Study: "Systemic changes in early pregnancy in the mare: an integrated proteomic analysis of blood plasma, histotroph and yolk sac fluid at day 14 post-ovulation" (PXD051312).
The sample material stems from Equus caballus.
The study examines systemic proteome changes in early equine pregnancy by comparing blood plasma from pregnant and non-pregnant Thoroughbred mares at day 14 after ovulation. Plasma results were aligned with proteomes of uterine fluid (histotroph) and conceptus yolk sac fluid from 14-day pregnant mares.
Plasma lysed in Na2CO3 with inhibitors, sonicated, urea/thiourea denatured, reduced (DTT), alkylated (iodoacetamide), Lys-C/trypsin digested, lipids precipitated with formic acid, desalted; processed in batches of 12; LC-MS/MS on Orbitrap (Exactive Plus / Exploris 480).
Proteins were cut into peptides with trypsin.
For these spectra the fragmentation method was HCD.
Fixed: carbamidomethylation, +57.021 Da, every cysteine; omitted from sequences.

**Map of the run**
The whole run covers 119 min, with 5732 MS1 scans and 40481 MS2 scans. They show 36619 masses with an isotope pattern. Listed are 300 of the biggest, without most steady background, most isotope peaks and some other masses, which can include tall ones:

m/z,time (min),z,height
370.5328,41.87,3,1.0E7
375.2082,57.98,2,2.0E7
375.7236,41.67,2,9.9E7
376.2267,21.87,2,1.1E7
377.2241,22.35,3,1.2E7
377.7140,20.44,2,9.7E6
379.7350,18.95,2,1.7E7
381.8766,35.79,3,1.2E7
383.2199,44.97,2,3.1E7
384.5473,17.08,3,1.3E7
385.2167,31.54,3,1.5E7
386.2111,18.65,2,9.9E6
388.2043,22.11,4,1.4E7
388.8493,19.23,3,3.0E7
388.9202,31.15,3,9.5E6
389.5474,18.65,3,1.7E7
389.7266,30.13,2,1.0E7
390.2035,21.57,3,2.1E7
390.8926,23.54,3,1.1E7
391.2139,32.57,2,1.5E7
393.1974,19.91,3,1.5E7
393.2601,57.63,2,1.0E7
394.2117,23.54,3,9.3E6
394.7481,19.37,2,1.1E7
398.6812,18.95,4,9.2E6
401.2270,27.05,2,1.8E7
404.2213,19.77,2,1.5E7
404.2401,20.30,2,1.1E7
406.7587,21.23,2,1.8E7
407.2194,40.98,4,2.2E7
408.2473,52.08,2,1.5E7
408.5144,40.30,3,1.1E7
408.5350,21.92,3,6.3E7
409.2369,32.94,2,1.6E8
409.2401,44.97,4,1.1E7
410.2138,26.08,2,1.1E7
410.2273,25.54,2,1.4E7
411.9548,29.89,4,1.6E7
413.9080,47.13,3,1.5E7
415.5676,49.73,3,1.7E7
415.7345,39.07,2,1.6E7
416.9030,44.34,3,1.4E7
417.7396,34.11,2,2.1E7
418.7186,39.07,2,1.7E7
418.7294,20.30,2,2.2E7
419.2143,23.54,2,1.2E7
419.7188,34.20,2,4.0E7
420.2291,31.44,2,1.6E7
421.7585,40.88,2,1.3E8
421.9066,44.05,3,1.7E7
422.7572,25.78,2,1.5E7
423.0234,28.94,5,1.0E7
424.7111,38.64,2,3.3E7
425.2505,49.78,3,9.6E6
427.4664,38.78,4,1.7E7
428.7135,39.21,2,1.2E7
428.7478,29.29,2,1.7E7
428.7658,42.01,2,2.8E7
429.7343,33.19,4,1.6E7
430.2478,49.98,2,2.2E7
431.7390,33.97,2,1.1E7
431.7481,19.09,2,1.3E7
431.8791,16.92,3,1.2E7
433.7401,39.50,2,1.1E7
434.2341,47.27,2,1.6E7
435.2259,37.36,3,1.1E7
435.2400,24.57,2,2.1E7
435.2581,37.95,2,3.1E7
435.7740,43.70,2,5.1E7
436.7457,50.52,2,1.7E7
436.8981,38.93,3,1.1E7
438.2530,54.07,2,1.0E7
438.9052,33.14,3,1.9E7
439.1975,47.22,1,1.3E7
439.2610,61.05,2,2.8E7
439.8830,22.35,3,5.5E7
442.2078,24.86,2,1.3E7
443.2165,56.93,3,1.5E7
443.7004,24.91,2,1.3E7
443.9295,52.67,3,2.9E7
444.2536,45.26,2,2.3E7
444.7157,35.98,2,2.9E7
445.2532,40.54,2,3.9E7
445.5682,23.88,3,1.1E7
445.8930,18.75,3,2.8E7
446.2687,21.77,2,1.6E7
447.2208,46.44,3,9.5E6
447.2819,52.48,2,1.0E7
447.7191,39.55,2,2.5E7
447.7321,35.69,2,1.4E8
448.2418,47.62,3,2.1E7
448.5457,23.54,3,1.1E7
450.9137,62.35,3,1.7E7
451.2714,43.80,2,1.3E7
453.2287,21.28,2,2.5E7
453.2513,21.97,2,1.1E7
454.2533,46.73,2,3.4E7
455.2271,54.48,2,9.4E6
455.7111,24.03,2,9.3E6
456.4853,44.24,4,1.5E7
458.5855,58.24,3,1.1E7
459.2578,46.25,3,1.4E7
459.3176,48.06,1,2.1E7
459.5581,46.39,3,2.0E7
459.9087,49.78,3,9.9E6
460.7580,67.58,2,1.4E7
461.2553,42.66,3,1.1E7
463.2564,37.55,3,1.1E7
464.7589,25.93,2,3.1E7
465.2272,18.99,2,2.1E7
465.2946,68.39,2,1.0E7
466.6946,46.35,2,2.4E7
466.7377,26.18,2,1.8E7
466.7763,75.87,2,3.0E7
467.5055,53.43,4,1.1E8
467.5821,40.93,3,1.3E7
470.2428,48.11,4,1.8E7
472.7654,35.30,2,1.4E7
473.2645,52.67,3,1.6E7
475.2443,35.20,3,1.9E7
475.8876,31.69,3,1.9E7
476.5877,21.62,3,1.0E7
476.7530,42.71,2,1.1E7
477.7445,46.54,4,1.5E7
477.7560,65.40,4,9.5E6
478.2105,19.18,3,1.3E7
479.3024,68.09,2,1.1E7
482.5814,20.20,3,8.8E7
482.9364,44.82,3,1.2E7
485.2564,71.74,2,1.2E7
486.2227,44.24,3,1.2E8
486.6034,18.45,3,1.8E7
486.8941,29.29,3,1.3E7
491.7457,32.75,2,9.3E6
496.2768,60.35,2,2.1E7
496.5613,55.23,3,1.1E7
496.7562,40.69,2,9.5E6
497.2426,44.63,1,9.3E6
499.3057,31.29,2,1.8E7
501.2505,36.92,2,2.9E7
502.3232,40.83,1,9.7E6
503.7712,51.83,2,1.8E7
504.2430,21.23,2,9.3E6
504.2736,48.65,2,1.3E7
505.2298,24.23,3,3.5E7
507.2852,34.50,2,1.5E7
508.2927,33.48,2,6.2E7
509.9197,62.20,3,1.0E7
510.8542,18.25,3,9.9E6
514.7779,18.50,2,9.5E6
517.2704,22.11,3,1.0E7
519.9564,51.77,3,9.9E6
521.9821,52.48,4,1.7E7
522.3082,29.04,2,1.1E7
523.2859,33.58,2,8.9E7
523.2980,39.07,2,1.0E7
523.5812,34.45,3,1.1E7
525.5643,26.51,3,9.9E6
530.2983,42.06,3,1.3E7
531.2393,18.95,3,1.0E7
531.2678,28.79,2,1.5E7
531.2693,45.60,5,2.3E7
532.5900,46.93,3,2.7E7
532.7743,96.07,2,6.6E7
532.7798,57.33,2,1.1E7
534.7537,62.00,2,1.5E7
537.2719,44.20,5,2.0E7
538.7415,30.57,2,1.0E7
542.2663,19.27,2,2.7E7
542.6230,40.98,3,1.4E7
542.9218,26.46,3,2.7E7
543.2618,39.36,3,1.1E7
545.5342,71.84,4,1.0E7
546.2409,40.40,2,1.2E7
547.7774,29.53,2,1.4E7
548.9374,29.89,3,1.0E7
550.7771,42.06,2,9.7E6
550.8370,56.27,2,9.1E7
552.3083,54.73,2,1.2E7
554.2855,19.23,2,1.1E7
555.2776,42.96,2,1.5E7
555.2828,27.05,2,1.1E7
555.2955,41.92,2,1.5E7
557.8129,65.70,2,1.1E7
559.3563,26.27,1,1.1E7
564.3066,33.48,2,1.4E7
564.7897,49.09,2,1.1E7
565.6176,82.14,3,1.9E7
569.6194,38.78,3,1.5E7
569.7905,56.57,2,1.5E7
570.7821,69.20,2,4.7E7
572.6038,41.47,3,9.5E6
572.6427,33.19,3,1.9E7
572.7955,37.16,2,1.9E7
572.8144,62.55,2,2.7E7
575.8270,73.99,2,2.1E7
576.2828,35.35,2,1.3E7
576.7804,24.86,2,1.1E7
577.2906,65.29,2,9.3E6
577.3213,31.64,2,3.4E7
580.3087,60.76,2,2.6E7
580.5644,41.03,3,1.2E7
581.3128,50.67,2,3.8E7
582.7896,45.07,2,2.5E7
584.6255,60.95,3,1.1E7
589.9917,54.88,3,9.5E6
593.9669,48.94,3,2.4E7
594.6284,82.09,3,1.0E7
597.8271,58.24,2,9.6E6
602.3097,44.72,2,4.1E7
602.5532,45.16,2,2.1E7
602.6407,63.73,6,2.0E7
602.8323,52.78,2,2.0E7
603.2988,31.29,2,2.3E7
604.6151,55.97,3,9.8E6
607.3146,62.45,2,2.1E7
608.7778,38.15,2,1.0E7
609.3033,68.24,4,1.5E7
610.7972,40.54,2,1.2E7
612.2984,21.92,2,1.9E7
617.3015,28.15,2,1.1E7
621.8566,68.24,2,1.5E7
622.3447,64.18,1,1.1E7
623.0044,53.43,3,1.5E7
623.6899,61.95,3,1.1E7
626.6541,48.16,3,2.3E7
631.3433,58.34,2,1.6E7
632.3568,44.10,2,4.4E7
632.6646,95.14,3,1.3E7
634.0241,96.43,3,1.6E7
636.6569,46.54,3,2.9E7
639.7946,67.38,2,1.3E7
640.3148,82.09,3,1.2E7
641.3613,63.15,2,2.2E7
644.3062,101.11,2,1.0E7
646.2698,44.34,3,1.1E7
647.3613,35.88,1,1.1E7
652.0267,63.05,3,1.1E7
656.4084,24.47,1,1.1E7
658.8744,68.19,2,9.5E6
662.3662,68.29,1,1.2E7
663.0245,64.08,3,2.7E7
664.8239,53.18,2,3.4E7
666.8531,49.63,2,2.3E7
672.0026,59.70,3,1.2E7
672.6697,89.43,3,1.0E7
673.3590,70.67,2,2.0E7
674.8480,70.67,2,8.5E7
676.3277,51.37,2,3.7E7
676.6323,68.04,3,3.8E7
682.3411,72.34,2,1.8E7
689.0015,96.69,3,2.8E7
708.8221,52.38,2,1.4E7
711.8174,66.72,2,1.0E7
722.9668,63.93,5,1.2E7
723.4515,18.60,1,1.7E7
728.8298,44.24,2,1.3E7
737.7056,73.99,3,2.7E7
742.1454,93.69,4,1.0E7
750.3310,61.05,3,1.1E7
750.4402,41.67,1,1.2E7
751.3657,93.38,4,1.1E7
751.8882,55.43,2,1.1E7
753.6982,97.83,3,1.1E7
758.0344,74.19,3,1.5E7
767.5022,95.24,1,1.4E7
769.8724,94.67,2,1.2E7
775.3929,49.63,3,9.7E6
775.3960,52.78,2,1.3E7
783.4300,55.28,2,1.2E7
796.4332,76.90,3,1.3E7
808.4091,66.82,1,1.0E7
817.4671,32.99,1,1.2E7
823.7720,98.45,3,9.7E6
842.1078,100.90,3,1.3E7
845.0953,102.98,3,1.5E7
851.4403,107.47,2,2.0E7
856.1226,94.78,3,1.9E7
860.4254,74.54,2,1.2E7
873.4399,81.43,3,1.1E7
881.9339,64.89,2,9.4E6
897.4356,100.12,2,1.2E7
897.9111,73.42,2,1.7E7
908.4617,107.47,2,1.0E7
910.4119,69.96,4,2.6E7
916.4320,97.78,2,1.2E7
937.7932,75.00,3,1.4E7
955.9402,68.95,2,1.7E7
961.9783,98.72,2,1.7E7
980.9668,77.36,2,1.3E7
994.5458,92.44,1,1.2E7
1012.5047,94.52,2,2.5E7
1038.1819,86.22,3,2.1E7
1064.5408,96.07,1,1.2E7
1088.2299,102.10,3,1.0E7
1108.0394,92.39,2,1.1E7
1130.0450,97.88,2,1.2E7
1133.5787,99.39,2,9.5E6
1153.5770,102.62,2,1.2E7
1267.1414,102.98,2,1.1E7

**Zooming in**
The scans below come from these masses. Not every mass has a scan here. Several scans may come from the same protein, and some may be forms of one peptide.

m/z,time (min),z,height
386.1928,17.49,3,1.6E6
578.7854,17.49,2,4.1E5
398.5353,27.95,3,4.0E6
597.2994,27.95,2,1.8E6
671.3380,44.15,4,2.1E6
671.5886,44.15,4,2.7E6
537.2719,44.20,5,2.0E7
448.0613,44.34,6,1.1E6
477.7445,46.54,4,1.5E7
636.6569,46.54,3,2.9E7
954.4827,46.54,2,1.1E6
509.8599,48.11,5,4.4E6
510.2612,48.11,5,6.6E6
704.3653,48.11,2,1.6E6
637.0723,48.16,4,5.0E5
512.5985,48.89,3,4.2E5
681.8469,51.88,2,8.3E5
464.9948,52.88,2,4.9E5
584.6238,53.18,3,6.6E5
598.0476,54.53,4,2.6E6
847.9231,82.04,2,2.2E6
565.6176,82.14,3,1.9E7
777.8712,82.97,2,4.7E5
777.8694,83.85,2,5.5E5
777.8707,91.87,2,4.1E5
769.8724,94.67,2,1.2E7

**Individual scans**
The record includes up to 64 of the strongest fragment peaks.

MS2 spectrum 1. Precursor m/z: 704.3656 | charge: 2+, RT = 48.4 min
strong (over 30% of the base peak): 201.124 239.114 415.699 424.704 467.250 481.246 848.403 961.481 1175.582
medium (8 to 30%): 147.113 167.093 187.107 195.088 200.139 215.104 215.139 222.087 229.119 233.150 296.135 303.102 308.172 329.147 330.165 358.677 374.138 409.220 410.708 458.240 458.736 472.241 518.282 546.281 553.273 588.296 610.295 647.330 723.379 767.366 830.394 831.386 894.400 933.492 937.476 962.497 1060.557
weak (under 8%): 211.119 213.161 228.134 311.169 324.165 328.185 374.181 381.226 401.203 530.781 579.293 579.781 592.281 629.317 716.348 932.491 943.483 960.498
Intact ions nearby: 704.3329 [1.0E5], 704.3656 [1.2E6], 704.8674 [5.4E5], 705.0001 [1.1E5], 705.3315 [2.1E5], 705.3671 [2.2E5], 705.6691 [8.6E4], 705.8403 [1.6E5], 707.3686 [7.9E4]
Peak labels: y2 (233.15); b2 (239.11); b3 (296.14); b4 (409.22); b5 (546.28); b6 (647.33); b6++ (324.17); b8 (848.40); b8++ (424.70); b9 (961.48); b9++ (481.25); b10 (1060.56); b10++ (530.78); b11 (1175.58); b11++ (588.30); y2-H2O (215.14); y3-H2O (330.17); b6-H2O (629.32); b7-H2O (716.35); b7-H2O++ (358.68); b8-H2O (830.39); b8-H2O++ (415.70); b9-H2O (943.48); b9-H2O++ (472.24); b11-H2O++ (579.29); b11-NH3++ (579.78); a2 (211.12); a4 (381.23); a5 (518.28); a9 (933.49); internal HG-CO (167.09); internal VD-CO (187.11); internal HG (195.09); internal NI-CO (200.14); internal DL-CO (201.12); internal IV (213.16); internal VD (215.10); internal NI (228.13); internal DL (229.12); internal HGI (308.17); internal IVD (328.19)
Match: THGIHTSNIVDLT
Conf.: 99%
Source protein: Uterocalin (Q28388)

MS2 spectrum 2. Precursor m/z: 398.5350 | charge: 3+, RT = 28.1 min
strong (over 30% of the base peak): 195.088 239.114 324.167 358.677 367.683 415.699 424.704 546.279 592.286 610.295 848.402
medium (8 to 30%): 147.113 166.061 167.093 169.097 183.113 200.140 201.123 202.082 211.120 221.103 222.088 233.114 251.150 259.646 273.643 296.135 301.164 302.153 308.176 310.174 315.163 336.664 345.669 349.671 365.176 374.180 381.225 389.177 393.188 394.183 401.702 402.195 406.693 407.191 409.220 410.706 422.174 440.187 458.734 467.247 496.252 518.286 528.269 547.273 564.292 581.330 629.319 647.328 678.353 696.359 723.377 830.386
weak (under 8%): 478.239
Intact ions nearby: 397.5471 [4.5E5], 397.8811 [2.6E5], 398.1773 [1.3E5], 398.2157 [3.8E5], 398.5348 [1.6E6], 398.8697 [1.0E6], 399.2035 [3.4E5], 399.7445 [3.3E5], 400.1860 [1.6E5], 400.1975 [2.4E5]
Against scan 1, this peptide measures about 214.13 Da lighter. The peaks in common include that scan's b2, b3, b4, b5, b6, b6++, b8 and b8++.
Peak labels: y2 (233.11); y5 (547.27); b2 (239.11); b3 (296.14); b4 (409.22); b5 (546.28); b5++ (273.64); b6 (647.33); b6++ (324.17); b7++ (367.68); b8 (848.40); b8++ (424.70); b2-H2O (221.10); b5-H2O (528.27); b6-H2O (629.32); b6-H2O++ (315.16); b7-H2O++ (358.68); b8-H2O (830.39); b8-H2O++ (415.70); a2 (211.12); a4 (381.23); a5 (518.29); internal HG-CO (167.09); internal HG (195.09); internal SN (202.08); internal IH (251.15); internal HTSN (440.19)
Match: THGIHTSNIVD
Conf.: 99%
Source protein: Uterocalin (Q28388)

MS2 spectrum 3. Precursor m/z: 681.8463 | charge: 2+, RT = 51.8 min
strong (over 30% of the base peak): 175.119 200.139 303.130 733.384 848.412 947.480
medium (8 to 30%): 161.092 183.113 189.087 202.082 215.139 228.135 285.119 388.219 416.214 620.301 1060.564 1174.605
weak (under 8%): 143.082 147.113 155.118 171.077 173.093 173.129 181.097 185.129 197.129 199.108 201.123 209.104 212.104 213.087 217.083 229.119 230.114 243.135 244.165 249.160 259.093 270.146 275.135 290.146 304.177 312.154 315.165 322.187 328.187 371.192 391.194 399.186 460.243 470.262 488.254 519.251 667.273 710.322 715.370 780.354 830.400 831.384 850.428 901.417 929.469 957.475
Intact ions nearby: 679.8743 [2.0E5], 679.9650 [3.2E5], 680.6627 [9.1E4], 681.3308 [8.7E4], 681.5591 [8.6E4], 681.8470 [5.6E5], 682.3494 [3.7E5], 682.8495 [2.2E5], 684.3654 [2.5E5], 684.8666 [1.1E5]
Peak labels: y1 (175.12); y2 (290.15); y3 (391.19); y4 (519.25); y5 (620.30); y6 (733.38); y7 (848.41); y8 (947.48); y9 (1060.56); y10 (1174.61); b2 (189.09); b3 (303.13); b4 (416.21); y6-H2O (715.37); y7-H2O (830.40); y7-NH3 (831.38); y8-H2O (929.47); b2-H2O (171.08); b3-H2O (285.12); b4-NH3 (399.19); a2 (161.09); a3 (275.14); a4 (388.22); internal LT-H2O (197.13); internal NI-CO (200.14); internal DL-CO (201.12); internal SN (202.08); internal TQ-H2O (212.10); internal LT (215.14); internal TD (217.08); internal NI (228.14); internal DL (229.12); internal TQ (230.11); internal SNI (315.17); internal IVD (328.19)
Match: TSNIVDLTQTDR
Conf.: 99%
Source protein: Uterocalin (Q28388)

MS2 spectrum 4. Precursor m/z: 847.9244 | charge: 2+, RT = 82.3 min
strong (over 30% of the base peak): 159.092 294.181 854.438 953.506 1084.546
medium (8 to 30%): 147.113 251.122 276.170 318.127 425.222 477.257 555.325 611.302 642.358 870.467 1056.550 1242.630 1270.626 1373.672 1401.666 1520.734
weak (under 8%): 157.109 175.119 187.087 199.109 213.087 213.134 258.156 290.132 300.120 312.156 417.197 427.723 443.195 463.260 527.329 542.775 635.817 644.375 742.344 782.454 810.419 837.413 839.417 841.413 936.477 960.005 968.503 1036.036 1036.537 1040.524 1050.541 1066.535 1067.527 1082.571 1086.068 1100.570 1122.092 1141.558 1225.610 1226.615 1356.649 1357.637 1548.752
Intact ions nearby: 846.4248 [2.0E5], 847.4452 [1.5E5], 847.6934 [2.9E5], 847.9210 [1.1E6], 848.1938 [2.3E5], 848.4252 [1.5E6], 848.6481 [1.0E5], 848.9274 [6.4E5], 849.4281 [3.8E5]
Peak labels: y1 (147.11); y2 (294.18); y3 (425.22); y4 (611.30); y5 (742.34); y6 (841.41); b2 (258.16); b5 (555.33); b6 (642.36); b8 (854.44); b8++ (427.72); b9 (953.51); b9++ (477.26); b10 (1084.55); b10++ (542.78); b11 (1270.63); b11++ (635.82); b12 (1401.67); y2-H2O (276.17); y13-H2O (1520.73); b8-NH3 (837.41); b9-NH3 (936.48); b10-H2O (1066.54); b10-NH3 (1067.53); a5 (527.33); a10 (1056.55); a11 (1242.63); a12 (1373.67); parent-NH3++ (839.42); internal TP (199.11); internal PD (213.09); internal MW-CO (290.13); internal SPD (300.12); internal PDV (312.16); internal MW (318.13); internal VMW (417.20); internal PDVM (443.20); imm. W (159.09)
Match: RTPTVSPDVMWMFK
Conf.: 99%
Source protein: Uterocalin (Q28388)

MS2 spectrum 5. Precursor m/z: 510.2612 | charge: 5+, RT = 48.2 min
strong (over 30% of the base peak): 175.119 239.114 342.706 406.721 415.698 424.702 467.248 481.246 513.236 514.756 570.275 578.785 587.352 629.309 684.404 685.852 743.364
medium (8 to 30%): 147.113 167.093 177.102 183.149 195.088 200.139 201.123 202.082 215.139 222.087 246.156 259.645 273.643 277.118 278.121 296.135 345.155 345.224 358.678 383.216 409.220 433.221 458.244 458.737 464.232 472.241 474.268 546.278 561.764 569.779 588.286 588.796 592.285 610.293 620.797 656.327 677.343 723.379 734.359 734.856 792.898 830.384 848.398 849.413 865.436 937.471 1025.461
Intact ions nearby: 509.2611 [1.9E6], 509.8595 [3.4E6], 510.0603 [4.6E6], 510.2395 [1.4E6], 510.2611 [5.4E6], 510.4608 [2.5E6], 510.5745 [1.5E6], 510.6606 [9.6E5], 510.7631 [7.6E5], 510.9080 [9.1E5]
Peak labels: y1 (175.12); y2 (246.16); y3 (383.22); y5 (656.33); y6++ (406.72); y7++ (464.23); y8++ (514.76); y9++ (578.79); y10++ (629.31); y11++ (685.85); y12++ (743.36); y13++ (792.90); b2 (239.11); b3 (296.14); b4 (409.22); b5 (546.28); b5++ (273.64); b7 (734.36); b8 (848.40); b8++ (424.70); b9++ (481.25); y9-H2O++ (569.78); y9-NH3++ (570.28); y10-NH3++ (620.80); y11-NH3++ (677.34); y12-NH3++ (734.86); b3-H2O (278.12); b7-H2O++ (358.68); b8-H2O (830.38); b8-H2O++ (415.70); b9-H2O++ (472.24); internal HG-CO (167.09); internal HG (195.09); internal SN (202.08); internal LT (215.14)
Match: THGIHTSNIVDLTQTDRCLHAR as its M+2 isotope
Conf.: 99%
Source protein: Uterocalin (Q28388)

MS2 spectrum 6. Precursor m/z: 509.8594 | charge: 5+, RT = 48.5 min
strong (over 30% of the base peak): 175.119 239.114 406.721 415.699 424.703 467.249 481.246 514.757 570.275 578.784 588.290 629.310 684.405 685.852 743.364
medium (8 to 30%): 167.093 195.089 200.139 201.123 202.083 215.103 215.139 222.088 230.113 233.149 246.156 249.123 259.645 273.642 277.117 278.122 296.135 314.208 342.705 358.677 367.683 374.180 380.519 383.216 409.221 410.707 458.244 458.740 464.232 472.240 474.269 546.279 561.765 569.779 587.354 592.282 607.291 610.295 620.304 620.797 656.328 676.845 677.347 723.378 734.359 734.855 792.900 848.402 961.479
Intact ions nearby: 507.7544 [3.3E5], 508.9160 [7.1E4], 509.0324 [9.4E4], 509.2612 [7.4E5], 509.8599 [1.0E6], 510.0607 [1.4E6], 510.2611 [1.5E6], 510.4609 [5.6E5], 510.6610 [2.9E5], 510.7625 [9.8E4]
Compared with scan 1, the neutral mass is about 1137.54 Da heavier. The two peak together, so the shorter may have broken off the longer in the ion source. The peaks in common include that scan's b3, b4, b5, b8, b8++, b9, b9++ and b11++.
Peak labels: y1 (175.12); y2 (246.16); y3 (383.22); y5 (656.33); y6++ (406.72); y7++ (464.23); y8++ (514.76); y9++ (578.78); y10++ (629.31); y11++ (685.85); y12++ (743.36); y13++ (792.90); b2 (239.11); b3 (296.14); b4 (409.22); b5 (546.28); b5++ (273.64); b7 (734.36); b7++ (367.68); b8 (848.40); b8++ (424.70); b9 (961.48); b9++ (481.25); b11++ (588.29); y9-H2O++ (569.78); y9-NH3++ (570.28); y10-H2O++ (620.30); y10-NH3++ (620.80); y11-H2O++ (676.85); y12-NH3++ (734.86); b3-H2O (278.12); b7-H2O++ (358.68); b8-H2O++ (415.70); b9-H2O++ (472.24); internal HG-CO (167.09); internal HG (195.09); internal SN (202.08); internal VD (215.10); internal LT (215.14); internal TQ (230.11); y11-H2O++ isotope (677.35)
Match: THGIHTSNIVDLTQTDRCLHAR
Conf.: 99%
Source protein: Uterocalin (Q28388)

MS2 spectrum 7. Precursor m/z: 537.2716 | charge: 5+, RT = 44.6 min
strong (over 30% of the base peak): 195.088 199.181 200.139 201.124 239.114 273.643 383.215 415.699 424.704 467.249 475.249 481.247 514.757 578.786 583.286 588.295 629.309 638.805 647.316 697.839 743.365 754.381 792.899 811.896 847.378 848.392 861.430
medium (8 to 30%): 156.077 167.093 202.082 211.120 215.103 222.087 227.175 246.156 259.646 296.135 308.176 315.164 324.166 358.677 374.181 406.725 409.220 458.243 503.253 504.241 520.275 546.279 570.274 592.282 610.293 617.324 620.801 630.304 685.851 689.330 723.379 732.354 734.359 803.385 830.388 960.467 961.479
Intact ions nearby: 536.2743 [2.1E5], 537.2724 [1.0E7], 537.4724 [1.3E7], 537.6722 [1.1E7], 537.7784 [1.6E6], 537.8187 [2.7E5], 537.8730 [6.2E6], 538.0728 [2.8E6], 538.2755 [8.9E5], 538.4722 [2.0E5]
Compared with scan 6, the neutral mass is about 137.06 Da heavier. Recurring here: scan 6's b4, b5, b5++, b7, b8++, b9, b9++ and b11++. Shifted by that mass, divided by the ion's charge: scan 6's y2 to 383.22 (y3 here), y3 to 520.28 (y4 here), y6++ to 475.25 (y7++ here), y8++ to 583.29 (y9++ here), y10++ to 697.84 (y11++ here).
Peak labels: y1 (156.08); y3 (383.22); y4 (520.28); y7++ (475.25); y9++ (583.29); y11++ (697.84); y12++ (754.38); y12+++ (503.25); y13++ (811.90); y14++ (861.43); b2 (239.11); b3 (296.14); b4 (409.22); b5 (546.28); b5++ (273.64); b6++ (324.17); b7 (734.36); b8++ (424.70); b9 (961.48); b9++ (481.25); b11++ (588.30); y10-NH3++ (638.81); y11-NH3++ (689.33); y13-NH3++ (803.39); b6-H2O (629.31); b6-H2O++ (315.16); b7-H2O++ (358.68); b8-H2O (830.39); b8-H2O++ (415.70); a2 (211.12); internal HG-CO (167.09); internal HG (195.09); internal SN (202.08); internal VD (215.10)
Match: THGIHTSNIVDLTQTDRCLHARH
Conf.: 99%
Source protein: Uterocalin (Q28388)

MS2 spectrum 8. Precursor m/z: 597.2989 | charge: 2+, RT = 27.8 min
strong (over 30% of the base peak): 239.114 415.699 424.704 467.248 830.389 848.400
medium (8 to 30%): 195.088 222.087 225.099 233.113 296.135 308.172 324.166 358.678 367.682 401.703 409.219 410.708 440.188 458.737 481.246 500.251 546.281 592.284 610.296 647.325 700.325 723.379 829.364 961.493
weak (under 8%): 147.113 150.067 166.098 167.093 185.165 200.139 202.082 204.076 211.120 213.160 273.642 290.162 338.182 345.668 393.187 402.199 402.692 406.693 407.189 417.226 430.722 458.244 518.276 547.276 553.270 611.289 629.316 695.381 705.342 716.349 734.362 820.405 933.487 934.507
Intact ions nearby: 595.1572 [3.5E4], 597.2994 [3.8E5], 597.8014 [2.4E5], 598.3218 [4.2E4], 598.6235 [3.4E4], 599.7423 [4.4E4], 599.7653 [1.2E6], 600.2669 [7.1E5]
Same neutral mass as scan 2, in a different charge state and at about the same time. The peaks in common include scan 2's b5++, b6, b6++, b7++, b8, b8++, y2 and y5.
Peak labels: y2 (233.11); y5 (547.28); b2 (239.11); b3 (296.14); b4 (409.22); b5 (546.28); b5++ (273.64); b6 (647.33); b6++ (324.17); b7 (734.36); b7++ (367.68); b8 (848.40); b8++ (424.70); b9 (961.49); b9++ (481.25); b6-H2O (629.32); b7-H2O (716.35); b7-H2O++ (358.68); b8-H2O (830.39); b8-H2O++ (415.70); a2 (211.12); a8 (820.41); a9 (933.49); internal HG-CO (167.09); internal IV-CO (185.17); internal HG (195.09); internal SN (202.08); internal IV (213.16); internal HGI (308.17); internal HTSN (440.19)
Match: THGIHTSNIVD
Conf.: 99%
Source protein: Uterocalin (Q28388)

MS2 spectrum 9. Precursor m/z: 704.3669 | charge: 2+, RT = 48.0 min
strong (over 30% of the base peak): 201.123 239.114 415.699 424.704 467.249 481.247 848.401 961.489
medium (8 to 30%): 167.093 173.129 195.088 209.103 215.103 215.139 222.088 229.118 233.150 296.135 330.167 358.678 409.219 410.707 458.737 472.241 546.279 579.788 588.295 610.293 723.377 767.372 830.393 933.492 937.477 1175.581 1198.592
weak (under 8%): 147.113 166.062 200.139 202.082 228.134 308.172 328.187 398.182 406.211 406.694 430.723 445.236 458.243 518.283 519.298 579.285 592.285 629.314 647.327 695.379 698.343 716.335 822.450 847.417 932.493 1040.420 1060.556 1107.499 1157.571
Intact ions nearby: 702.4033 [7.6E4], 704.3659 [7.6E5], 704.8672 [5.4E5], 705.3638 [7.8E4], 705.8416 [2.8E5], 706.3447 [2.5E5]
The same precursor as scan 1 and at about the same time. Recurring here: that scan's b8, b8++, b9, b9++, b10, b11, b11++ and y2.
Peak labels: y2 (233.15); b2 (239.11); b3 (296.14); b4 (409.22); b5 (546.28); b6 (647.33); b8 (848.40); b8++ (424.70); b9 (961.49); b9++ (481.25); b10 (1060.56); b11 (1175.58); b11++ (588.30); y2-H2O (215.14); y3-H2O (330.17); b6-H2O (629.31); b7-H2O++ (358.68); b8-H2O (830.39); b8-H2O++ (415.70); b9-H2O++ (472.24); b11-H2O (1157.57); b11-H2O++ (579.29); a5 (518.28); a9 (933.49); internal HG-CO (167.09); internal HG (195.09); internal NI-CO (200.14); internal DL-CO (201.12); internal SN (202.08); internal VD (215.10); internal NI (228.13); internal DL (229.12); internal HGI (308.17); internal IVD (328.19); b11-H2O++ isotope (579.79)
Match: THGIHTSNIVDLT
Conf.: 99%
Source protein: Uterocalin (Q28388)

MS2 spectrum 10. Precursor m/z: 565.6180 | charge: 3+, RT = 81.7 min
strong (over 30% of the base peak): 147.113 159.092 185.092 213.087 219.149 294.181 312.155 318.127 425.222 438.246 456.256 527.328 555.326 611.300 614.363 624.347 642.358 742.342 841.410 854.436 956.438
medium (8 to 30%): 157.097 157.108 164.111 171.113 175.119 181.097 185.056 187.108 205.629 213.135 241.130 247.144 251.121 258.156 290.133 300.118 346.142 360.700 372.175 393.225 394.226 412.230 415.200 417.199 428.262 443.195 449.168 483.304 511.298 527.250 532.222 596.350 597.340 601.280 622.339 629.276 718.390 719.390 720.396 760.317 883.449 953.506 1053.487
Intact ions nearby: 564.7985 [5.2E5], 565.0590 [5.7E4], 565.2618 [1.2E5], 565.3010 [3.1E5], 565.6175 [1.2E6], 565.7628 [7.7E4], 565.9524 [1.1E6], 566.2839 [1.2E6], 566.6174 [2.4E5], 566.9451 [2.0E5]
The same neutral mass as scan 4, in a different charge state. Recurring here: that scan's b8, b9, y1, y2, y3, y4, y5 and y6.
Peak labels: y1 (147.11); y2 (294.18); y3 (425.22); y4 (611.30); y5 (742.34); y6 (841.41); y7 (956.44); y8 (1053.49); y8++ (527.25); b2 (258.16); b4 (456.26); b5 (555.33); b6 (642.36); b8 (854.44); b9 (953.51); b2-NH3 (241.13); b4-H2O (438.25); b6-H2O (624.35); a4 (428.26); a5 (527.33); a6 (614.36); internal SP-CO (157.10); internal SP (185.09); internal VS (187.11); internal PD (213.09); internal MW-CO (290.13); internal SPD (300.12); internal PDV (312.16); internal MW (318.13); internal DVM (346.14); internal PDVM (443.20); internal MWM (449.17); internal DVMW (532.22); internal PDVMW (629.28); internal PDVMWM (760.32); imm. W (159.09)
Match: RTPTVSPDVMWMFK
Conf.: 99%
Source protein: Uterocalin (Q28388)

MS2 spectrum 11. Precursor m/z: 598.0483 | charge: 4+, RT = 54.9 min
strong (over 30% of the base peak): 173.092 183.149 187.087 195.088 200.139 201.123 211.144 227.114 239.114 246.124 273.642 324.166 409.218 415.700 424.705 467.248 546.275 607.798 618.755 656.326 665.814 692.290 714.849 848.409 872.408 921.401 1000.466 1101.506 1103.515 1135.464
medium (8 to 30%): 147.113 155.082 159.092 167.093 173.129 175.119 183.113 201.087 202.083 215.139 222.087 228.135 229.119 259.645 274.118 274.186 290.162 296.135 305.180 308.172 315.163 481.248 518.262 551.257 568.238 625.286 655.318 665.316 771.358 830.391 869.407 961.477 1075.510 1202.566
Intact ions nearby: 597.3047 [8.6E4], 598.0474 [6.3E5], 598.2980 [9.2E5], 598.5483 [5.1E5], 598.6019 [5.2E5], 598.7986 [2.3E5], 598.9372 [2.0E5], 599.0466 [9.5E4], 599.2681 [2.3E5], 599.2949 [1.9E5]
Compared with scan 6, the neutral mass is about 156.10 Da lighter. The peaks in common include scan 6's b3, b4, b5, b5++, b8, b8++, b9 and b9++. Shifted by that mass, divided by the ion's charge: that scan's y3 to 227.11 (y2 here), y10++ to 551.26 (y9++ here), y11++ to 607.80 (y10++ here), y12++ to 665.32 (y11++ here), y13++ to 714.85 (y12++ here).
Peak labels: y2 (227.11); y5 (656.33); y6 (771.36); y7 (872.41); y8 (1000.47); y9 (1101.51); y9++ (551.26); y10++ (607.80); y11++ (665.32); y12++ (714.85); b2 (239.11); b3 (296.14); b4 (409.22); b5 (546.28); b5++ (273.64); b6++ (324.17); b8 (848.41); b8++ (424.71); b9 (961.48); b9++ (481.25); b6-H2O++ (315.16); b8-H2O (830.39); b8-H2O++ (415.70); internal HGI (308.17); y11++ isotope (665.81)
Match: THGIHTSNIVDLTQTDRCLHA
Conf.: 99%
Source protein: Uterocalin (Q28388)

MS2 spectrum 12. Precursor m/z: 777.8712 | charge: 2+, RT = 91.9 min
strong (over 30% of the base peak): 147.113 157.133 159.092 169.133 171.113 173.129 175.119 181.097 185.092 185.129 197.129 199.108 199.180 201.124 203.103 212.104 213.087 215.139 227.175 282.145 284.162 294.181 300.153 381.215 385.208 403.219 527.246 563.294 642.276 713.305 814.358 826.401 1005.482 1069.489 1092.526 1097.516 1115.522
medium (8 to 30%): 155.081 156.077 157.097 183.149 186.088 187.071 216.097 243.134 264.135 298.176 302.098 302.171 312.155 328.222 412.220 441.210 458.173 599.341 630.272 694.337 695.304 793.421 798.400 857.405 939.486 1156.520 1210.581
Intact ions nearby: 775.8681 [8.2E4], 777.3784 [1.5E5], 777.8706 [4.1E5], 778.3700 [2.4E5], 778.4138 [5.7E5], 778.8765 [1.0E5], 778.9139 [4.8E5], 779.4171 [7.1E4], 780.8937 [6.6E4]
Peak labels: y1 (147.11); y2 (294.18); y6 (857.41); y8 (1069.49); y9 (1156.52); b2 (199.11); b3 (300.15); y4-CH4SO (563.29); y5-CH4SO (694.34); y8-CH4SO (1005.48); b2-H2O (181.10); b3-H2O (282.15); b4-H2O (381.22); a2 (171.11); internal VSP (284.16); internal PTV (298.18); internal PDV (312.16); internal PTVS (385.21); imm. W (159.09)
Match: TPTVSPDVMWM[Oxidation]FK
Conf.: 85%
Next best: TPTVSPDVM[Oxidation]WMFK 15%
The doubt is over which residue is modified.
Source protein: Uterocalin (Q28388)

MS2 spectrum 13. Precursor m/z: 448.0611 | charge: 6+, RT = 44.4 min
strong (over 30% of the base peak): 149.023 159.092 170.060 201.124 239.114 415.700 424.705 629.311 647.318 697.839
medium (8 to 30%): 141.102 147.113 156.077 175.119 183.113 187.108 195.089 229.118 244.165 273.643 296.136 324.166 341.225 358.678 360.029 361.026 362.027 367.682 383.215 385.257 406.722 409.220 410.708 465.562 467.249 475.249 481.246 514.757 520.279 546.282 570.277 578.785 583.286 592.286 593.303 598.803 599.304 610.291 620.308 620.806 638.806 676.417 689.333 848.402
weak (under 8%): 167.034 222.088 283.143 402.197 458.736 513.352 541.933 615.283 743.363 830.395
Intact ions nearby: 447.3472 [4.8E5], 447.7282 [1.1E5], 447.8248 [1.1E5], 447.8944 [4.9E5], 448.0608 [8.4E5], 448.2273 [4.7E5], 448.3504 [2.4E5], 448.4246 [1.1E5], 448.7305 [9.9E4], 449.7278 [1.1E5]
Peak labels: y1 (156.08); y3 (383.22); y4 (520.28); y7++ (475.25); y9++ (583.29); y11++ (697.84); y11+++ (465.56); b2 (239.11); b3 (296.14); b4 (409.22); b5 (546.28); b5++ (273.64); b6++ (324.17); b7++ (367.68); b8 (848.40); b8++ (424.71); b9++ (481.25); y10-NH3++ (638.81); b6-H2O (629.31); b7-H2O++ (358.68); b8-H2O (830.40); b8-H2O++ (415.70); internal HG (195.09); internal DL-CO (201.12); internal DL (229.12)
Match: THGIHTSNIVDLTQTDRCLHARH as its M+1 isotope
Conf.: 99%
Source protein: Uterocalin (Q28388)

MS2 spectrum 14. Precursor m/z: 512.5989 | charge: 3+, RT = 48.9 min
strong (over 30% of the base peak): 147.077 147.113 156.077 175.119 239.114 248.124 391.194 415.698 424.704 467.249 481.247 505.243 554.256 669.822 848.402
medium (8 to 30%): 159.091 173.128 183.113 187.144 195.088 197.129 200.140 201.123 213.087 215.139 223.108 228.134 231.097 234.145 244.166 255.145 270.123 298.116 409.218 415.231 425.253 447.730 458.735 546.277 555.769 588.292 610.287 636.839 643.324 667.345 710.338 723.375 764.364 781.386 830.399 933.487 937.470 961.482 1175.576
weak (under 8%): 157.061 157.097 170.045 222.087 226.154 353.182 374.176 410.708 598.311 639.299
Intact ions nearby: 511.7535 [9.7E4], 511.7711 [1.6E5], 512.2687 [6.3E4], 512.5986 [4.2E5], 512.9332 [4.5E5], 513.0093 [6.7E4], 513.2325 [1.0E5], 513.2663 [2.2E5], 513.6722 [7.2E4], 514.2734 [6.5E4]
Against scan 9, the neutral mass is about 128.06 Da heavier. Recurring here: that scan's b4, b5, b8, b8++, b9, b9++, b11 and b11++.
Peak labels: y1 (147.08); y2 (248.12); b2 (239.11); b4 (409.22); b5 (546.28); b8 (848.40); b8++ (424.70); b9 (961.48); b9++ (481.25); b11 (1175.58); b11++ (588.29); y2-NH3 (231.10); y10-NH3++ (555.77); b8-H2O (830.40); b8-H2O++ (415.70); a9 (933.49)
Match: THGIHTSNIVDLTQ
Conf.: 99%
Source protein: Uterocalin (Q28388)

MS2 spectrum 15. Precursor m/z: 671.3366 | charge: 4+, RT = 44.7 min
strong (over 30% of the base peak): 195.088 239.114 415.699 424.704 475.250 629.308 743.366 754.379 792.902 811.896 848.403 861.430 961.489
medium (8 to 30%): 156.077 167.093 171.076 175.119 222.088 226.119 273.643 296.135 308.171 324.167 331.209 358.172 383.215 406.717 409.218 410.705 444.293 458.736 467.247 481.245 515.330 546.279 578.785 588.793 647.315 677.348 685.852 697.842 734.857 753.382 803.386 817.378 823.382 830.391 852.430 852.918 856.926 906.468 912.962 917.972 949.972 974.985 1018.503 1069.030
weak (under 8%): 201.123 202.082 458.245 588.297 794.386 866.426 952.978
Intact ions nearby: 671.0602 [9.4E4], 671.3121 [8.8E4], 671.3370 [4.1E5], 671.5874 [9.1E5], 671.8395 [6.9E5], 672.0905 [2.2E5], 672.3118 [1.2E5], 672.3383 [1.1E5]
The same neutral mass as scan 7, at another charge and at about the same time. Shared peaks include scan 7's b11++, y1, y3, y7++, y11++, y12++, y13++ and y14++.
Peak labels: y1 (156.08); y3 (383.22); y7++ (475.25); y11++ (697.84); y12++ (754.38); y13++ (811.90); y14++ (861.43); y15++ (917.97); y16++ (974.99); y17++ (1018.50); y18++ (1069.03); b2 (239.11); b3 (296.14); b4 (409.22); b5 (546.28); b5++ (273.64); b6 (647.32); b6++ (324.17); b8 (848.40); b8++ (424.70); b9 (961.49); b9++ (481.25); b11++ (588.30); y13-NH3++ (803.39); y14-H2O++ (852.43); y14-NH3++ (852.92); b6-H2O (629.31); b8-H2O (830.39); b8-H2O++ (415.70); internal HG-CO (167.09); internal HG (195.09); internal SN (202.08); internal HGI (308.17)
Match: THGIHTSNIVDLTQTDRCLHARH
Conf.: 99%
Source protein: Uterocalin (Q28388)

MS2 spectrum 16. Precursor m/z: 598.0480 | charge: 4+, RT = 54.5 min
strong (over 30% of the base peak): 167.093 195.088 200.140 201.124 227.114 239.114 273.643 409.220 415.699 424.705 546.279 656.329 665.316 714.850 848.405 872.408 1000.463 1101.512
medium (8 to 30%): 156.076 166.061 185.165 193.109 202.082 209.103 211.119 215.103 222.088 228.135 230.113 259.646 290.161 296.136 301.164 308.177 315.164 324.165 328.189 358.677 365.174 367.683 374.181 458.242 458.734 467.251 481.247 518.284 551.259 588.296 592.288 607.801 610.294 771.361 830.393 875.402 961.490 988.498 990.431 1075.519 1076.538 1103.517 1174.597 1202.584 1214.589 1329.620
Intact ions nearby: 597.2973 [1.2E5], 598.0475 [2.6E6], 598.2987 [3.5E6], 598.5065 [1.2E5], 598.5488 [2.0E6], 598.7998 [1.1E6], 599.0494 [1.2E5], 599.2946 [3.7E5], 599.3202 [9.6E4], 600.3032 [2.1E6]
The same precursor as scan 11 and at about the same time. Recurring here: that scan's y6, y7, y8, y9, y9++, y10++, y11++ and y12++.
Peak labels: y2 (227.11); y5 (656.33); y6 (771.36); y7 (872.41); y8 (1000.46); y9 (1101.51); y9++ (551.26); y10 (1214.59); y10++ (607.80); y11 (1329.62); y11++ (665.32); y12++ (714.85); b2 (239.11); b3 (296.14); b4 (409.22); b5 (546.28); b5++ (273.64); b6++ (324.17); b7++ (367.68); b8 (848.41); b8++ (424.71); b9 (961.49); b9++ (481.25); b11++ (588.30); y2-H2O (209.10); b6-H2O++ (315.16); b7-H2O++ (358.68); b8-H2O (830.39); b8-H2O++ (415.70); a2 (211.12); a5 (518.28); internal HG-CO (167.09); internal HG (195.09); internal NI-CO (200.14); internal SN (202.08); internal VD (215.10); internal NI (228.14); internal TQ (230.11); internal IVD (328.19)
Match: THGIHTSNIVDLTQTDRCLHA
Conf.: 99%
Source protein: Uterocalin (Q28388)

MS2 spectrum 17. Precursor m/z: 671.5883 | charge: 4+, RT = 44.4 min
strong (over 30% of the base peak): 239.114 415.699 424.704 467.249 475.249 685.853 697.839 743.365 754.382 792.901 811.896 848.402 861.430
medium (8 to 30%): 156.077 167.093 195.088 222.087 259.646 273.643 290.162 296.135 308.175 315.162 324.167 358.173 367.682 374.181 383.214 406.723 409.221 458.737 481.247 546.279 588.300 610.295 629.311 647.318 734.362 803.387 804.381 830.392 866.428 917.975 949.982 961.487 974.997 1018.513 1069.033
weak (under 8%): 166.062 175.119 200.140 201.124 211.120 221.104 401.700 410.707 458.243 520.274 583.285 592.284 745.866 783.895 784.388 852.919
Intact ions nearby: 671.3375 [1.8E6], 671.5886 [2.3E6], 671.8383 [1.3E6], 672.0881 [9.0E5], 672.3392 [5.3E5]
Peak labels: y1 (156.08); y3 (383.21); y4 (520.27); y7++ (475.25); y9++ (583.29); y11++ (697.84); y12++ (754.38); y13++ (811.90); y14++ (861.43); y15++ (917.98); y16++ (975.00); y17++ (1018.51); y18++ (1069.03); b2 (239.11); b3 (296.14); b4 (409.22); b5 (546.28); b5++ (273.64); b6++ (324.17); b7 (734.36); b7++ (367.68); b8 (848.40); b8++ (424.70); b9 (961.49); b9++ (481.25); b11++ (588.30); y12-NH3++ (745.87); y13-NH3++ (803.39); y14-NH3++ (852.92); b2-H2O (221.10); b6-H2O (629.31); b6-H2O++ (315.16); b8-H2O (830.39); b8-H2O++ (415.70); a2 (211.12); internal HG-CO (167.09); internal HG (195.09); internal HGI (308.18)
Match: THGIHTSNIVDLTQTDRCLHARH as its M+1 isotope
Conf.: 99%
Source protein: Uterocalin (Q28388)

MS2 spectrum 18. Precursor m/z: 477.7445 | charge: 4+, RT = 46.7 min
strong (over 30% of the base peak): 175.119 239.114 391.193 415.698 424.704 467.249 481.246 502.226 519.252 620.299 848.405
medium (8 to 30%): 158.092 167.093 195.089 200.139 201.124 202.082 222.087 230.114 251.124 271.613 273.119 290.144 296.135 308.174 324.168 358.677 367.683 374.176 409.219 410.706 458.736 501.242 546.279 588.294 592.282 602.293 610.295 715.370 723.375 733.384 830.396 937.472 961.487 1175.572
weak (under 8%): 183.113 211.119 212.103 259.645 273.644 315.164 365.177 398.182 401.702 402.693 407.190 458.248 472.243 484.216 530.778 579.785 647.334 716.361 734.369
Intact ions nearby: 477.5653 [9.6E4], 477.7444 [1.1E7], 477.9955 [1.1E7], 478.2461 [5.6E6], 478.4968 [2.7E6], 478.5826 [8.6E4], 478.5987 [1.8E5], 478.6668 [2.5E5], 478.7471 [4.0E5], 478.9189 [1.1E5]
Against scan 14, this peptide measures about 372.17 Da heavier. The peaks in common include scan 14's b4, b5, b8, b8++, b9, b9++, b11 and b11++. Shifted by that mass: scan 14's y1 to 519.25 (y4 here), y2 to 620.30 (y5 here).
Peak labels: y1 (175.12); y2 (290.14); y3 (391.19); y4 (519.25); y5 (620.30); y6 (733.38); b2 (239.11); b3 (296.14); b4 (409.22); b5 (546.28); b5++ (273.64); b6++ (324.17); b7++ (367.68); b8 (848.41); b8++ (424.70); b9 (961.49); b9++ (481.25); b10++ (530.78); b11 (1175.57); b11++ (588.29); y1-NH3 (158.09); y2-NH3 (273.12); y4-H2O (501.24); y4-NH3 (502.23); y4-H2O++ (251.12); y5-H2O (602.29); y6-H2O (715.37); b6-H2O++ (315.16); b7-H2O++ (358.68); b8-H2O (830.40); b8-H2O++ (415.70); b9-H2O++ (472.24); b11-NH3++ (579.79); a2 (211.12); internal HG-CO (167.09); internal HG (195.09); internal SN (202.08); internal TQ-H2O (212.10); internal TQ (230.11); internal HGI (308.17)
Match: THGIHTSNIVDLTQTDR
Conf.: 99%
Source protein: Uterocalin (Q28388)

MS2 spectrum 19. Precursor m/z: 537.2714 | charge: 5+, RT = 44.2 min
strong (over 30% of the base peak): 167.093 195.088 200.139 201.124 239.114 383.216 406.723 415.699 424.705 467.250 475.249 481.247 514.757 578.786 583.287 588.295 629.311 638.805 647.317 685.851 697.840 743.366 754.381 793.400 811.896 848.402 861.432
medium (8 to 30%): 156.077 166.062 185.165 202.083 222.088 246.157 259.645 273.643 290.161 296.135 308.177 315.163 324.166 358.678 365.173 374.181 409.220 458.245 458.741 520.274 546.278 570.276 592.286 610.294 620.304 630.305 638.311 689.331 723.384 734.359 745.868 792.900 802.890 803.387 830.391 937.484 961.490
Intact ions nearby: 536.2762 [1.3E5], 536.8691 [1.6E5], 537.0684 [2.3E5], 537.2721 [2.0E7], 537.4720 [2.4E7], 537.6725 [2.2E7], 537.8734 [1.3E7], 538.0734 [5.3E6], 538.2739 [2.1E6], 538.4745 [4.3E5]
The same precursor as scan 7 and at about the same time. The peaks in common include that scan's y3, y4, y7++, y9++, y11++, y12++, y13++ and y14++.
Peak labels: y1 (156.08); y3 (383.22); y4 (520.27); y7++ (475.25); y9++ (583.29); y11++ (697.84); y12++ (754.38); y13++ (811.90); y14++ (861.43); b2 (239.11); b3 (296.14); b4 (409.22); b5 (546.28); b5++ (273.64); b6++ (324.17); b7 (734.36); b8 (848.40); b8++ (424.71); b9 (961.49); b9++ (481.25); b11++ (588.30); y10-H2O++ (638.31); y10-NH3++ (638.81); y11-NH3++ (689.33); y12-NH3++ (745.87); y13-H2O++ (802.89); y13-NH3++ (803.39); b6-H2O (629.31); b6-H2O++ (315.16); b7-H2O++ (358.68); b8-H2O (830.39); b8-H2O++ (415.70); internal HG-CO (167.09); internal HG (195.09); internal SN (202.08)
Match: THGIHTSNIVDLTQTDRCLHARH
Conf.: 99%
Source protein: Uterocalin (Q28388)

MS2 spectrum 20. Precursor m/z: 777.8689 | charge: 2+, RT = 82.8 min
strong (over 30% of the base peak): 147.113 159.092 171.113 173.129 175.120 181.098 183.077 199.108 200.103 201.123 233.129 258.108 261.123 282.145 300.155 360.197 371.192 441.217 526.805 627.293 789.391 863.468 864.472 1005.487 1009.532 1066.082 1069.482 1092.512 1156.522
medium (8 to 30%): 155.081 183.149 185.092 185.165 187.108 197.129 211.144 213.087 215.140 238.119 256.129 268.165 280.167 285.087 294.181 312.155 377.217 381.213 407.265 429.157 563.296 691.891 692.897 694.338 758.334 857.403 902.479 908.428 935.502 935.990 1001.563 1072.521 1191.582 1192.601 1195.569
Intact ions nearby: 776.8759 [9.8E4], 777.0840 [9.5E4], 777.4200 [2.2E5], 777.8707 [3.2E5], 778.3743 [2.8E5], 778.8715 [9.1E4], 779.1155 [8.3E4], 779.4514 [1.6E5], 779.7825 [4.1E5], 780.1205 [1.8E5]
Same precursor as scan 12, but 9 min earlier. Recurring here: that scan's b2, b3, y1, y2, y6, y8 and y9.
Peak labels: y1 (147.11); y2 (294.18); y3 (441.22); y4 (627.29); y5 (758.33); y6 (857.40); y8 (1069.48); y9 (1156.52); b2 (199.11); b3 (300.16); y3-CH4SO (377.22); y4-CH4SO (563.30); y5-CH4SO (694.34); y7-CH4SO (908.43); y8-CH4SO (1005.49); y9-CH4SO (1092.51); y10-CH4SO (1191.58); b2-H2O (181.10); b3-H2O (282.15); b4-H2O (381.21); a2 (171.11); internal PDV (312.16); imm. W (159.09)
Match: TPTVSPDVMWM[Oxidation]FK
Conf.: 99%
Source protein: Uterocalin (Q28388)

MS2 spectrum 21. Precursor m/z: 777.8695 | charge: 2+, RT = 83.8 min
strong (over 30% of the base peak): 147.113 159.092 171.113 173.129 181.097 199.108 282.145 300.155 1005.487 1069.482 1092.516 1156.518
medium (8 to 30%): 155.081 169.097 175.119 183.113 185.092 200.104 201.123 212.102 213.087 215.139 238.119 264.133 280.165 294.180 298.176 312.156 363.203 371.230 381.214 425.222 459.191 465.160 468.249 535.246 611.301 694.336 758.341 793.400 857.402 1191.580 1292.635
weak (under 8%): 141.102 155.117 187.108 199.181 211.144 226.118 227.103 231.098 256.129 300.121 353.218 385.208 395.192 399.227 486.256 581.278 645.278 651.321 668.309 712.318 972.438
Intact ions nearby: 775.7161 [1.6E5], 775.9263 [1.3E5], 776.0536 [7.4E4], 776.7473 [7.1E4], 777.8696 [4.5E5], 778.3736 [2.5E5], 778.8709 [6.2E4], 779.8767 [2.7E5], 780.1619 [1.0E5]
The same precursor as scan 20. A modification may sit on another residue here, which would move the fragments between the two sites. Recurring here: scan 20's b2, b3, y1, y2, y5, y6, y8 and y9.
Peak labels: y1 (147.11); y2 (294.18); y3 (425.22); y4 (611.30); y5 (758.34); y6 (857.40); y7 (972.44); y8 (1069.48); y8++ (535.25); y9 (1156.52); b2 (199.11); b3 (300.16); b4 (399.23); b5 (486.26); y5-CH4SO (694.34); y8-CH4SO (1005.49); y9-CH4SO (1092.52); y10-CH4SO (1191.58); y11-CH4SO (1292.64); b2-H2O (181.10); b3-H2O (282.15); b4-H2O (381.21); b5-H2O (468.25); a2 (171.11); a4 (371.23); internal VS-H2O (169.10); internal TV-CO (173.13); internal TV-H2O (183.11); internal SP (185.09); internal VS (187.11); internal TV (201.12); internal PD (213.09); internal PTV-H2O (280.17); internal PTV (298.18); internal SPD (300.12); internal PDV (312.16); internal PTVS (385.21); internal PDVM[Oxidation] (459.19); internal M[Oxidation]WM (465.16); imm. W (159.09)
Match: TPTVSPDVM[Oxidation]WMFK
Conf.: 99%
Source protein: Uterocalin (Q28388)

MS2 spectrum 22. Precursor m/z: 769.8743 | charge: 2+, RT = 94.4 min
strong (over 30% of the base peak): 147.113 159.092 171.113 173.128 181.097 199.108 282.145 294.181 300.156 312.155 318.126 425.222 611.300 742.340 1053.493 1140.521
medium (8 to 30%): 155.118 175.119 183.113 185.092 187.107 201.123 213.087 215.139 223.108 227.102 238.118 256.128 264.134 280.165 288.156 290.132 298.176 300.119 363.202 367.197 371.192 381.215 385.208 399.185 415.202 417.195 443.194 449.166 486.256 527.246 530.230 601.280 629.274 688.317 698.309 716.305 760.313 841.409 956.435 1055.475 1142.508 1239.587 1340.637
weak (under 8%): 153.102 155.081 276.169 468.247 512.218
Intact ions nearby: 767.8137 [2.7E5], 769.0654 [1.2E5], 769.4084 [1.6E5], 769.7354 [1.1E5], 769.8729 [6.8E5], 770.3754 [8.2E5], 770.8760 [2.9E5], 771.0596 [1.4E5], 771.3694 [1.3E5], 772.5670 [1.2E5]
Against scan 20, the neutral mass is about 15.99 Da lighter. Shared peaks include scan 20's b2, b3, y1 and y2. Shifted by that mass: scan 20's y3 to 425.22, y4 to 611.30, y5 to 742.34, y6 to 841.41, y8 to 1053.49.
Peak labels: y1 (147.11); y2 (294.18); y3 (425.22); y4 (611.30); y5 (742.34); y6 (841.41); y7 (956.44); y8 (1053.49); y8++ (527.25); y9 (1140.52); y10 (1239.59); y11 (1340.64); b2 (199.11); b3 (300.16); b5 (486.26); y2-H2O (276.17); b2-H2O (181.10); b3-H2O (282.15); b4-H2O (381.22); b5-H2O (468.25); a2 (171.11); internal TV-CO (173.13); internal TV-H2O (183.11); internal SP (185.09); internal VS (187.11); internal TV (201.12); internal PD (213.09); internal PTV-H2O (280.17); internal TVS (288.16); internal MW-CO (290.13); internal PTV (298.18); internal SPD (300.12); internal PDV (312.16); internal MW (318.13); internal PTVS (385.21); internal VSPD (399.19); internal VMW (417.20); internal PDVM (443.19); internal MWM (449.17); internal PDVMW (629.27); internal PDVMWM (760.31); imm. W (159.09)
Match: TPTVSPDVMWMFK
Conf.: 99%
Source protein: Uterocalin (Q28388)

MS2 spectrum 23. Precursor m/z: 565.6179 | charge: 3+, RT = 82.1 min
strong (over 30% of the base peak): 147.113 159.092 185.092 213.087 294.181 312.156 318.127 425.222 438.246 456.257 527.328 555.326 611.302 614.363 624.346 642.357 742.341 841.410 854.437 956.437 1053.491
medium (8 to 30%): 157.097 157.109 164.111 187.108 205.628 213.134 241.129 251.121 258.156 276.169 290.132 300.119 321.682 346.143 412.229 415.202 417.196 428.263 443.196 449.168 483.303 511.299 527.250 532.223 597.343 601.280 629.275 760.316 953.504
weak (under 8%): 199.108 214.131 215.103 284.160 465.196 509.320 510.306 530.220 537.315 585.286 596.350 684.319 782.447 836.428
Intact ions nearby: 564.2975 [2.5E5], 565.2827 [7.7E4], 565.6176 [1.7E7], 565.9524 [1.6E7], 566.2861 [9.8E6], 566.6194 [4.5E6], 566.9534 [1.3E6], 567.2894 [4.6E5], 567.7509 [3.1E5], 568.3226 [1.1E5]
Same precursor as scan 10 and at about the same time. Shared peaks include scan 10's y2, y3, y4, y5, y6, y7, y8 and y8++.
Peak labels: y1 (147.11); y2 (294.18); y3 (425.22); y4 (611.30); y5 (742.34); y6 (841.41); y7 (956.44); y8 (1053.49); y8++ (527.25); b2 (258.16); b4 (456.26); b5 (555.33); b6 (642.36); b6++ (321.68); b8 (854.44); b9 (953.50); y2-H2O (276.17); b2-NH3 (241.13); b4-H2O (438.25); b5-H2O (537.32); b6-H2O (624.35); b8-H2O (836.43); a4 (428.26); a5 (527.33); a6 (614.36); internal SP-CO (157.10); internal SP (185.09); internal VS (187.11); internal TP (199.11); internal PD (213.09); internal DV (215.10); internal VSP (284.16); internal MW-CO (290.13); internal SPD (300.12); internal PDV (312.16); internal MW (318.13); internal DVM (346.14); internal VMW (417.20); internal PDVM (443.20); internal MWM (449.17); internal WMF (465.20); internal DVMW (532.22); internal PDVMW (629.28); internal PDVMWM (760.32); imm. W (159.09)
Match: RTPTVSPDVMWMFK
Conf.: 99%
Source protein: Uterocalin (Q28388)

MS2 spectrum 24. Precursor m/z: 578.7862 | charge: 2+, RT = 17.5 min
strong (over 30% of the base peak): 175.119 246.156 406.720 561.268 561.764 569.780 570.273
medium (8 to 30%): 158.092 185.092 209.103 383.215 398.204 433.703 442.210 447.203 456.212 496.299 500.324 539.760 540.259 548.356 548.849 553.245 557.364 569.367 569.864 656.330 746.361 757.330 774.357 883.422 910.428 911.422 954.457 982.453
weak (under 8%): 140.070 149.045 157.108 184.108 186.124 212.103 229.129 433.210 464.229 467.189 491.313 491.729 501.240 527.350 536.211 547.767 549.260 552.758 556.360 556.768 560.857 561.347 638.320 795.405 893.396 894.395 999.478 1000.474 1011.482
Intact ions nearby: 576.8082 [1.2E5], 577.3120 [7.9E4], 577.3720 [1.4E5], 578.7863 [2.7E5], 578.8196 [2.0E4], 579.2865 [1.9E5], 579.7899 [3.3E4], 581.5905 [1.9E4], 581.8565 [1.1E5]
Compared with scan 6, this peptide measures about 1388.70 Da lighter. Recurring here: scan 6's y1, y2, y3, y5, y6++ and y7++.
Peak labels: y1 (175.12); y2 (246.16); y3 (383.22); y4 (496.30); y5 (656.33); y6++ (406.72); y7++ (464.23); b4 (501.24); b6 (774.36); b7 (911.42); b7++ (456.21); b8 (982.45); b8++ (491.73); y1-H2O (157.11); y1-NH3 (158.09); y2-NH3 (229.13); y6-NH3 (795.41); y6-NH3++ (398.20); y7-NH3 (910.43); y8-NH3 (1011.48); b2-H2O (212.10); b6-NH3 (757.33); b7-NH3 (894.40); b7-H2O++ (447.20); a6 (746.36); a7 (883.42); a8 (954.46); parent-H2O++ (569.78); parent-NH3++ (570.27); internal HA (209.10)
Match: QTDRCLHAR
Conf.: 99%
Source protein: Uterocalin (Q28388)

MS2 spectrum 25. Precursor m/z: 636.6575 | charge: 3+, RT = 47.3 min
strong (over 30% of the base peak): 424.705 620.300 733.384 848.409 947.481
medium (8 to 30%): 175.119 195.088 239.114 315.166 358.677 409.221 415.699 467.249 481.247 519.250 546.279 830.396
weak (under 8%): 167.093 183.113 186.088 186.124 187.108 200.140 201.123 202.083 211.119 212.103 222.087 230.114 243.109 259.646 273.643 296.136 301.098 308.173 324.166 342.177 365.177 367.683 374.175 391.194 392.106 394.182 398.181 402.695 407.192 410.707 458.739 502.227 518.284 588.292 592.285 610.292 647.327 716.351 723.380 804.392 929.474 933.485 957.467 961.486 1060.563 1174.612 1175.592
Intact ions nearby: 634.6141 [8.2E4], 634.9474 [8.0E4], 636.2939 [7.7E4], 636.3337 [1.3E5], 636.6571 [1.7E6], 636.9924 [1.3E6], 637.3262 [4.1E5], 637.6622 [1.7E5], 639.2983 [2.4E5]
Same neutral mass as scan 18, in a different charge state. Shared peaks include scan 18's b9++, b11, b11++, y1, y3, y4, y5 and y6.
Peak labels: y1 (175.12); y3 (391.19); y4 (519.25); y5 (620.30); y6 (733.38); y8 (947.48); y10 (1174.61); b2 (239.11); b3 (296.14); b4 (409.22); b5 (546.28); b5++ (273.64); b6 (647.33); b6++ (324.17); b7++ (367.68); b8 (848.41); b8++ (424.71); b9 (961.49); b9++ (481.25); b10 (1060.56); b11 (1175.59); b11++ (588.29); y4-NH3 (502.23); y8-H2O (929.47); b6-H2O++ (315.17); b7-H2O (716.35); b7-H2O++ (358.68); b8-H2O (830.40); b8-H2O++ (415.70); a2 (211.12); a5 (518.28); a9 (933.49); internal HG-CO (167.09); internal HG (195.09); internal SN (202.08); internal TQ-H2O (212.10); internal TQ (230.11); internal HGI (308.17)
Match: THGIHTSNIVDLTQTDR
Conf.: 99%
Source protein: Uterocalin (Q28388)

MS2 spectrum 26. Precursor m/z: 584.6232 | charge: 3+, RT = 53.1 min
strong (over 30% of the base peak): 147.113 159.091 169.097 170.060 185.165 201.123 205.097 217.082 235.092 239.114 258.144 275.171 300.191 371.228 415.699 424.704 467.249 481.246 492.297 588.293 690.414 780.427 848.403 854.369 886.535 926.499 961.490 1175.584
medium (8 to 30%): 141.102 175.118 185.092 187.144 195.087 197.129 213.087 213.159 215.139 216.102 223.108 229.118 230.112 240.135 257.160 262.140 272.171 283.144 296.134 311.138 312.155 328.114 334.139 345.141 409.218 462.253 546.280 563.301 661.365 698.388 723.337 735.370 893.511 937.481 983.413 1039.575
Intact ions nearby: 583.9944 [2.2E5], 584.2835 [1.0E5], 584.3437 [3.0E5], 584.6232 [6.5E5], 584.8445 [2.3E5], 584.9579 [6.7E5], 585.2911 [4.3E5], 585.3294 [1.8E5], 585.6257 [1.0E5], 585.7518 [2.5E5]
Compared with scan 18, this peptide measures about 156.10 Da lighter. The peaks in common include scan 18's b4, b5, b8, b8++, b9, b9++, b11 and b11++. Shifted by that mass: scan 18's y3 to 235.09 (y2 here).
Peak labels: y2 (235.09); b2 (239.11); b3 (296.13); b4 (409.22); b5 (546.28); b8 (848.40); b8++ (424.70); b9 (961.49); b9++ (481.25); b11 (1175.58); b11++ (588.29); y2-H2O (217.08); y3-H2O (345.14); b8-H2O++ (415.70)
Match: THGIHTSNIVDLTQTD
Conf.: 99%
Source protein: Uterocalin (Q28388)

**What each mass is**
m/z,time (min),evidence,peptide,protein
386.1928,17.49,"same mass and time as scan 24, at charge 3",QTDRCLHAR,Uterocalin (Q28388)
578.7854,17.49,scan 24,QTDRCLHAR,Uterocalin (Q28388)
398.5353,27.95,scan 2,THGIHTSNIVD,Uterocalin (Q28388)
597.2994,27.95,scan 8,THGIHTSNIVD,Uterocalin (Q28388)
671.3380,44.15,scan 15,THGIHTSNIVDLTQTDRCLHARH,Uterocalin (Q28388)
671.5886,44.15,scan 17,THGIHTSNIVDLTQTDRCLHARH as its M+1 isotope,Uterocalin (Q28388)
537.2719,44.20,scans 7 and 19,THGIHTSNIVDLTQTDRCLHARH,Uterocalin (Q28388)
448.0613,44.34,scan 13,THGIHTSNIVDLTQTDRCLHARH as its M+1 isotope,Uterocalin (Q28388)
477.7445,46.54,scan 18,THGIHTSNIVDLTQTDR,Uterocalin (Q28388)
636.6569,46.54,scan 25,THGIHTSNIVDLTQTDR,Uterocalin (Q28388)
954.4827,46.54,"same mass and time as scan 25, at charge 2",THGIHTSNIVDLTQTDR,Uterocalin (Q28388)
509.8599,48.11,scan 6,THGIHTSNIVDLTQTDRCLHAR,Uterocalin (Q28388)
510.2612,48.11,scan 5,THGIHTSNIVDLTQTDRCLHAR as its M+2 isotope,Uterocalin (Q28388)
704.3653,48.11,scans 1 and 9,THGIHTSNIVDLT,Uterocalin (Q28388)
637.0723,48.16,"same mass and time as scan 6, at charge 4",THGIHTSNIVDLTQTDRCLHAR,Uterocalin (Q28388)
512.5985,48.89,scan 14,THGIHTSNIVDLTQ,Uterocalin (Q28388)
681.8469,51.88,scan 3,TSNIVDLTQTDR,Uterocalin (Q28388)
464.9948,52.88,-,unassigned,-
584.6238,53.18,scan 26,THGIHTSNIVDLTQTD,Uterocalin (Q28388)
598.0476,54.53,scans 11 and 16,THGIHTSNIVDLTQTDRCLHA,Uterocalin (Q28388)
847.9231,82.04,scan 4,RTPTVSPDVMWMFK,Uterocalin (Q28388)
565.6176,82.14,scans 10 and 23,RTPTVSPDVMWMFK,Uterocalin (Q28388)
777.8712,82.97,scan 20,TPTVSPDVMWM[Oxidation]FK,Uterocalin (Q28388)
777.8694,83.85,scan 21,TPTVSPDVM[Oxidation]WMFK,Uterocalin (Q28388)
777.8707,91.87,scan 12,TPTVSPDVMWM[Oxidation]FK (site uncertain),Uterocalin (Q28388)
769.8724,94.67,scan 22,TPTVSPDVMWMFK,Uterocalin (Q28388)

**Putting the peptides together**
- Scans 1, 2, 3, 4, 5, 6, 7, 8, 9, 10, 11, 12, 13, 14, 15, 16, 17, 18, 19, 20, 21, 22, 23, 24, 25 and 26: 12 peptides of Uterocalin (Q28388). These scans cover residues 140-153 and 158-180 of its 180 residues.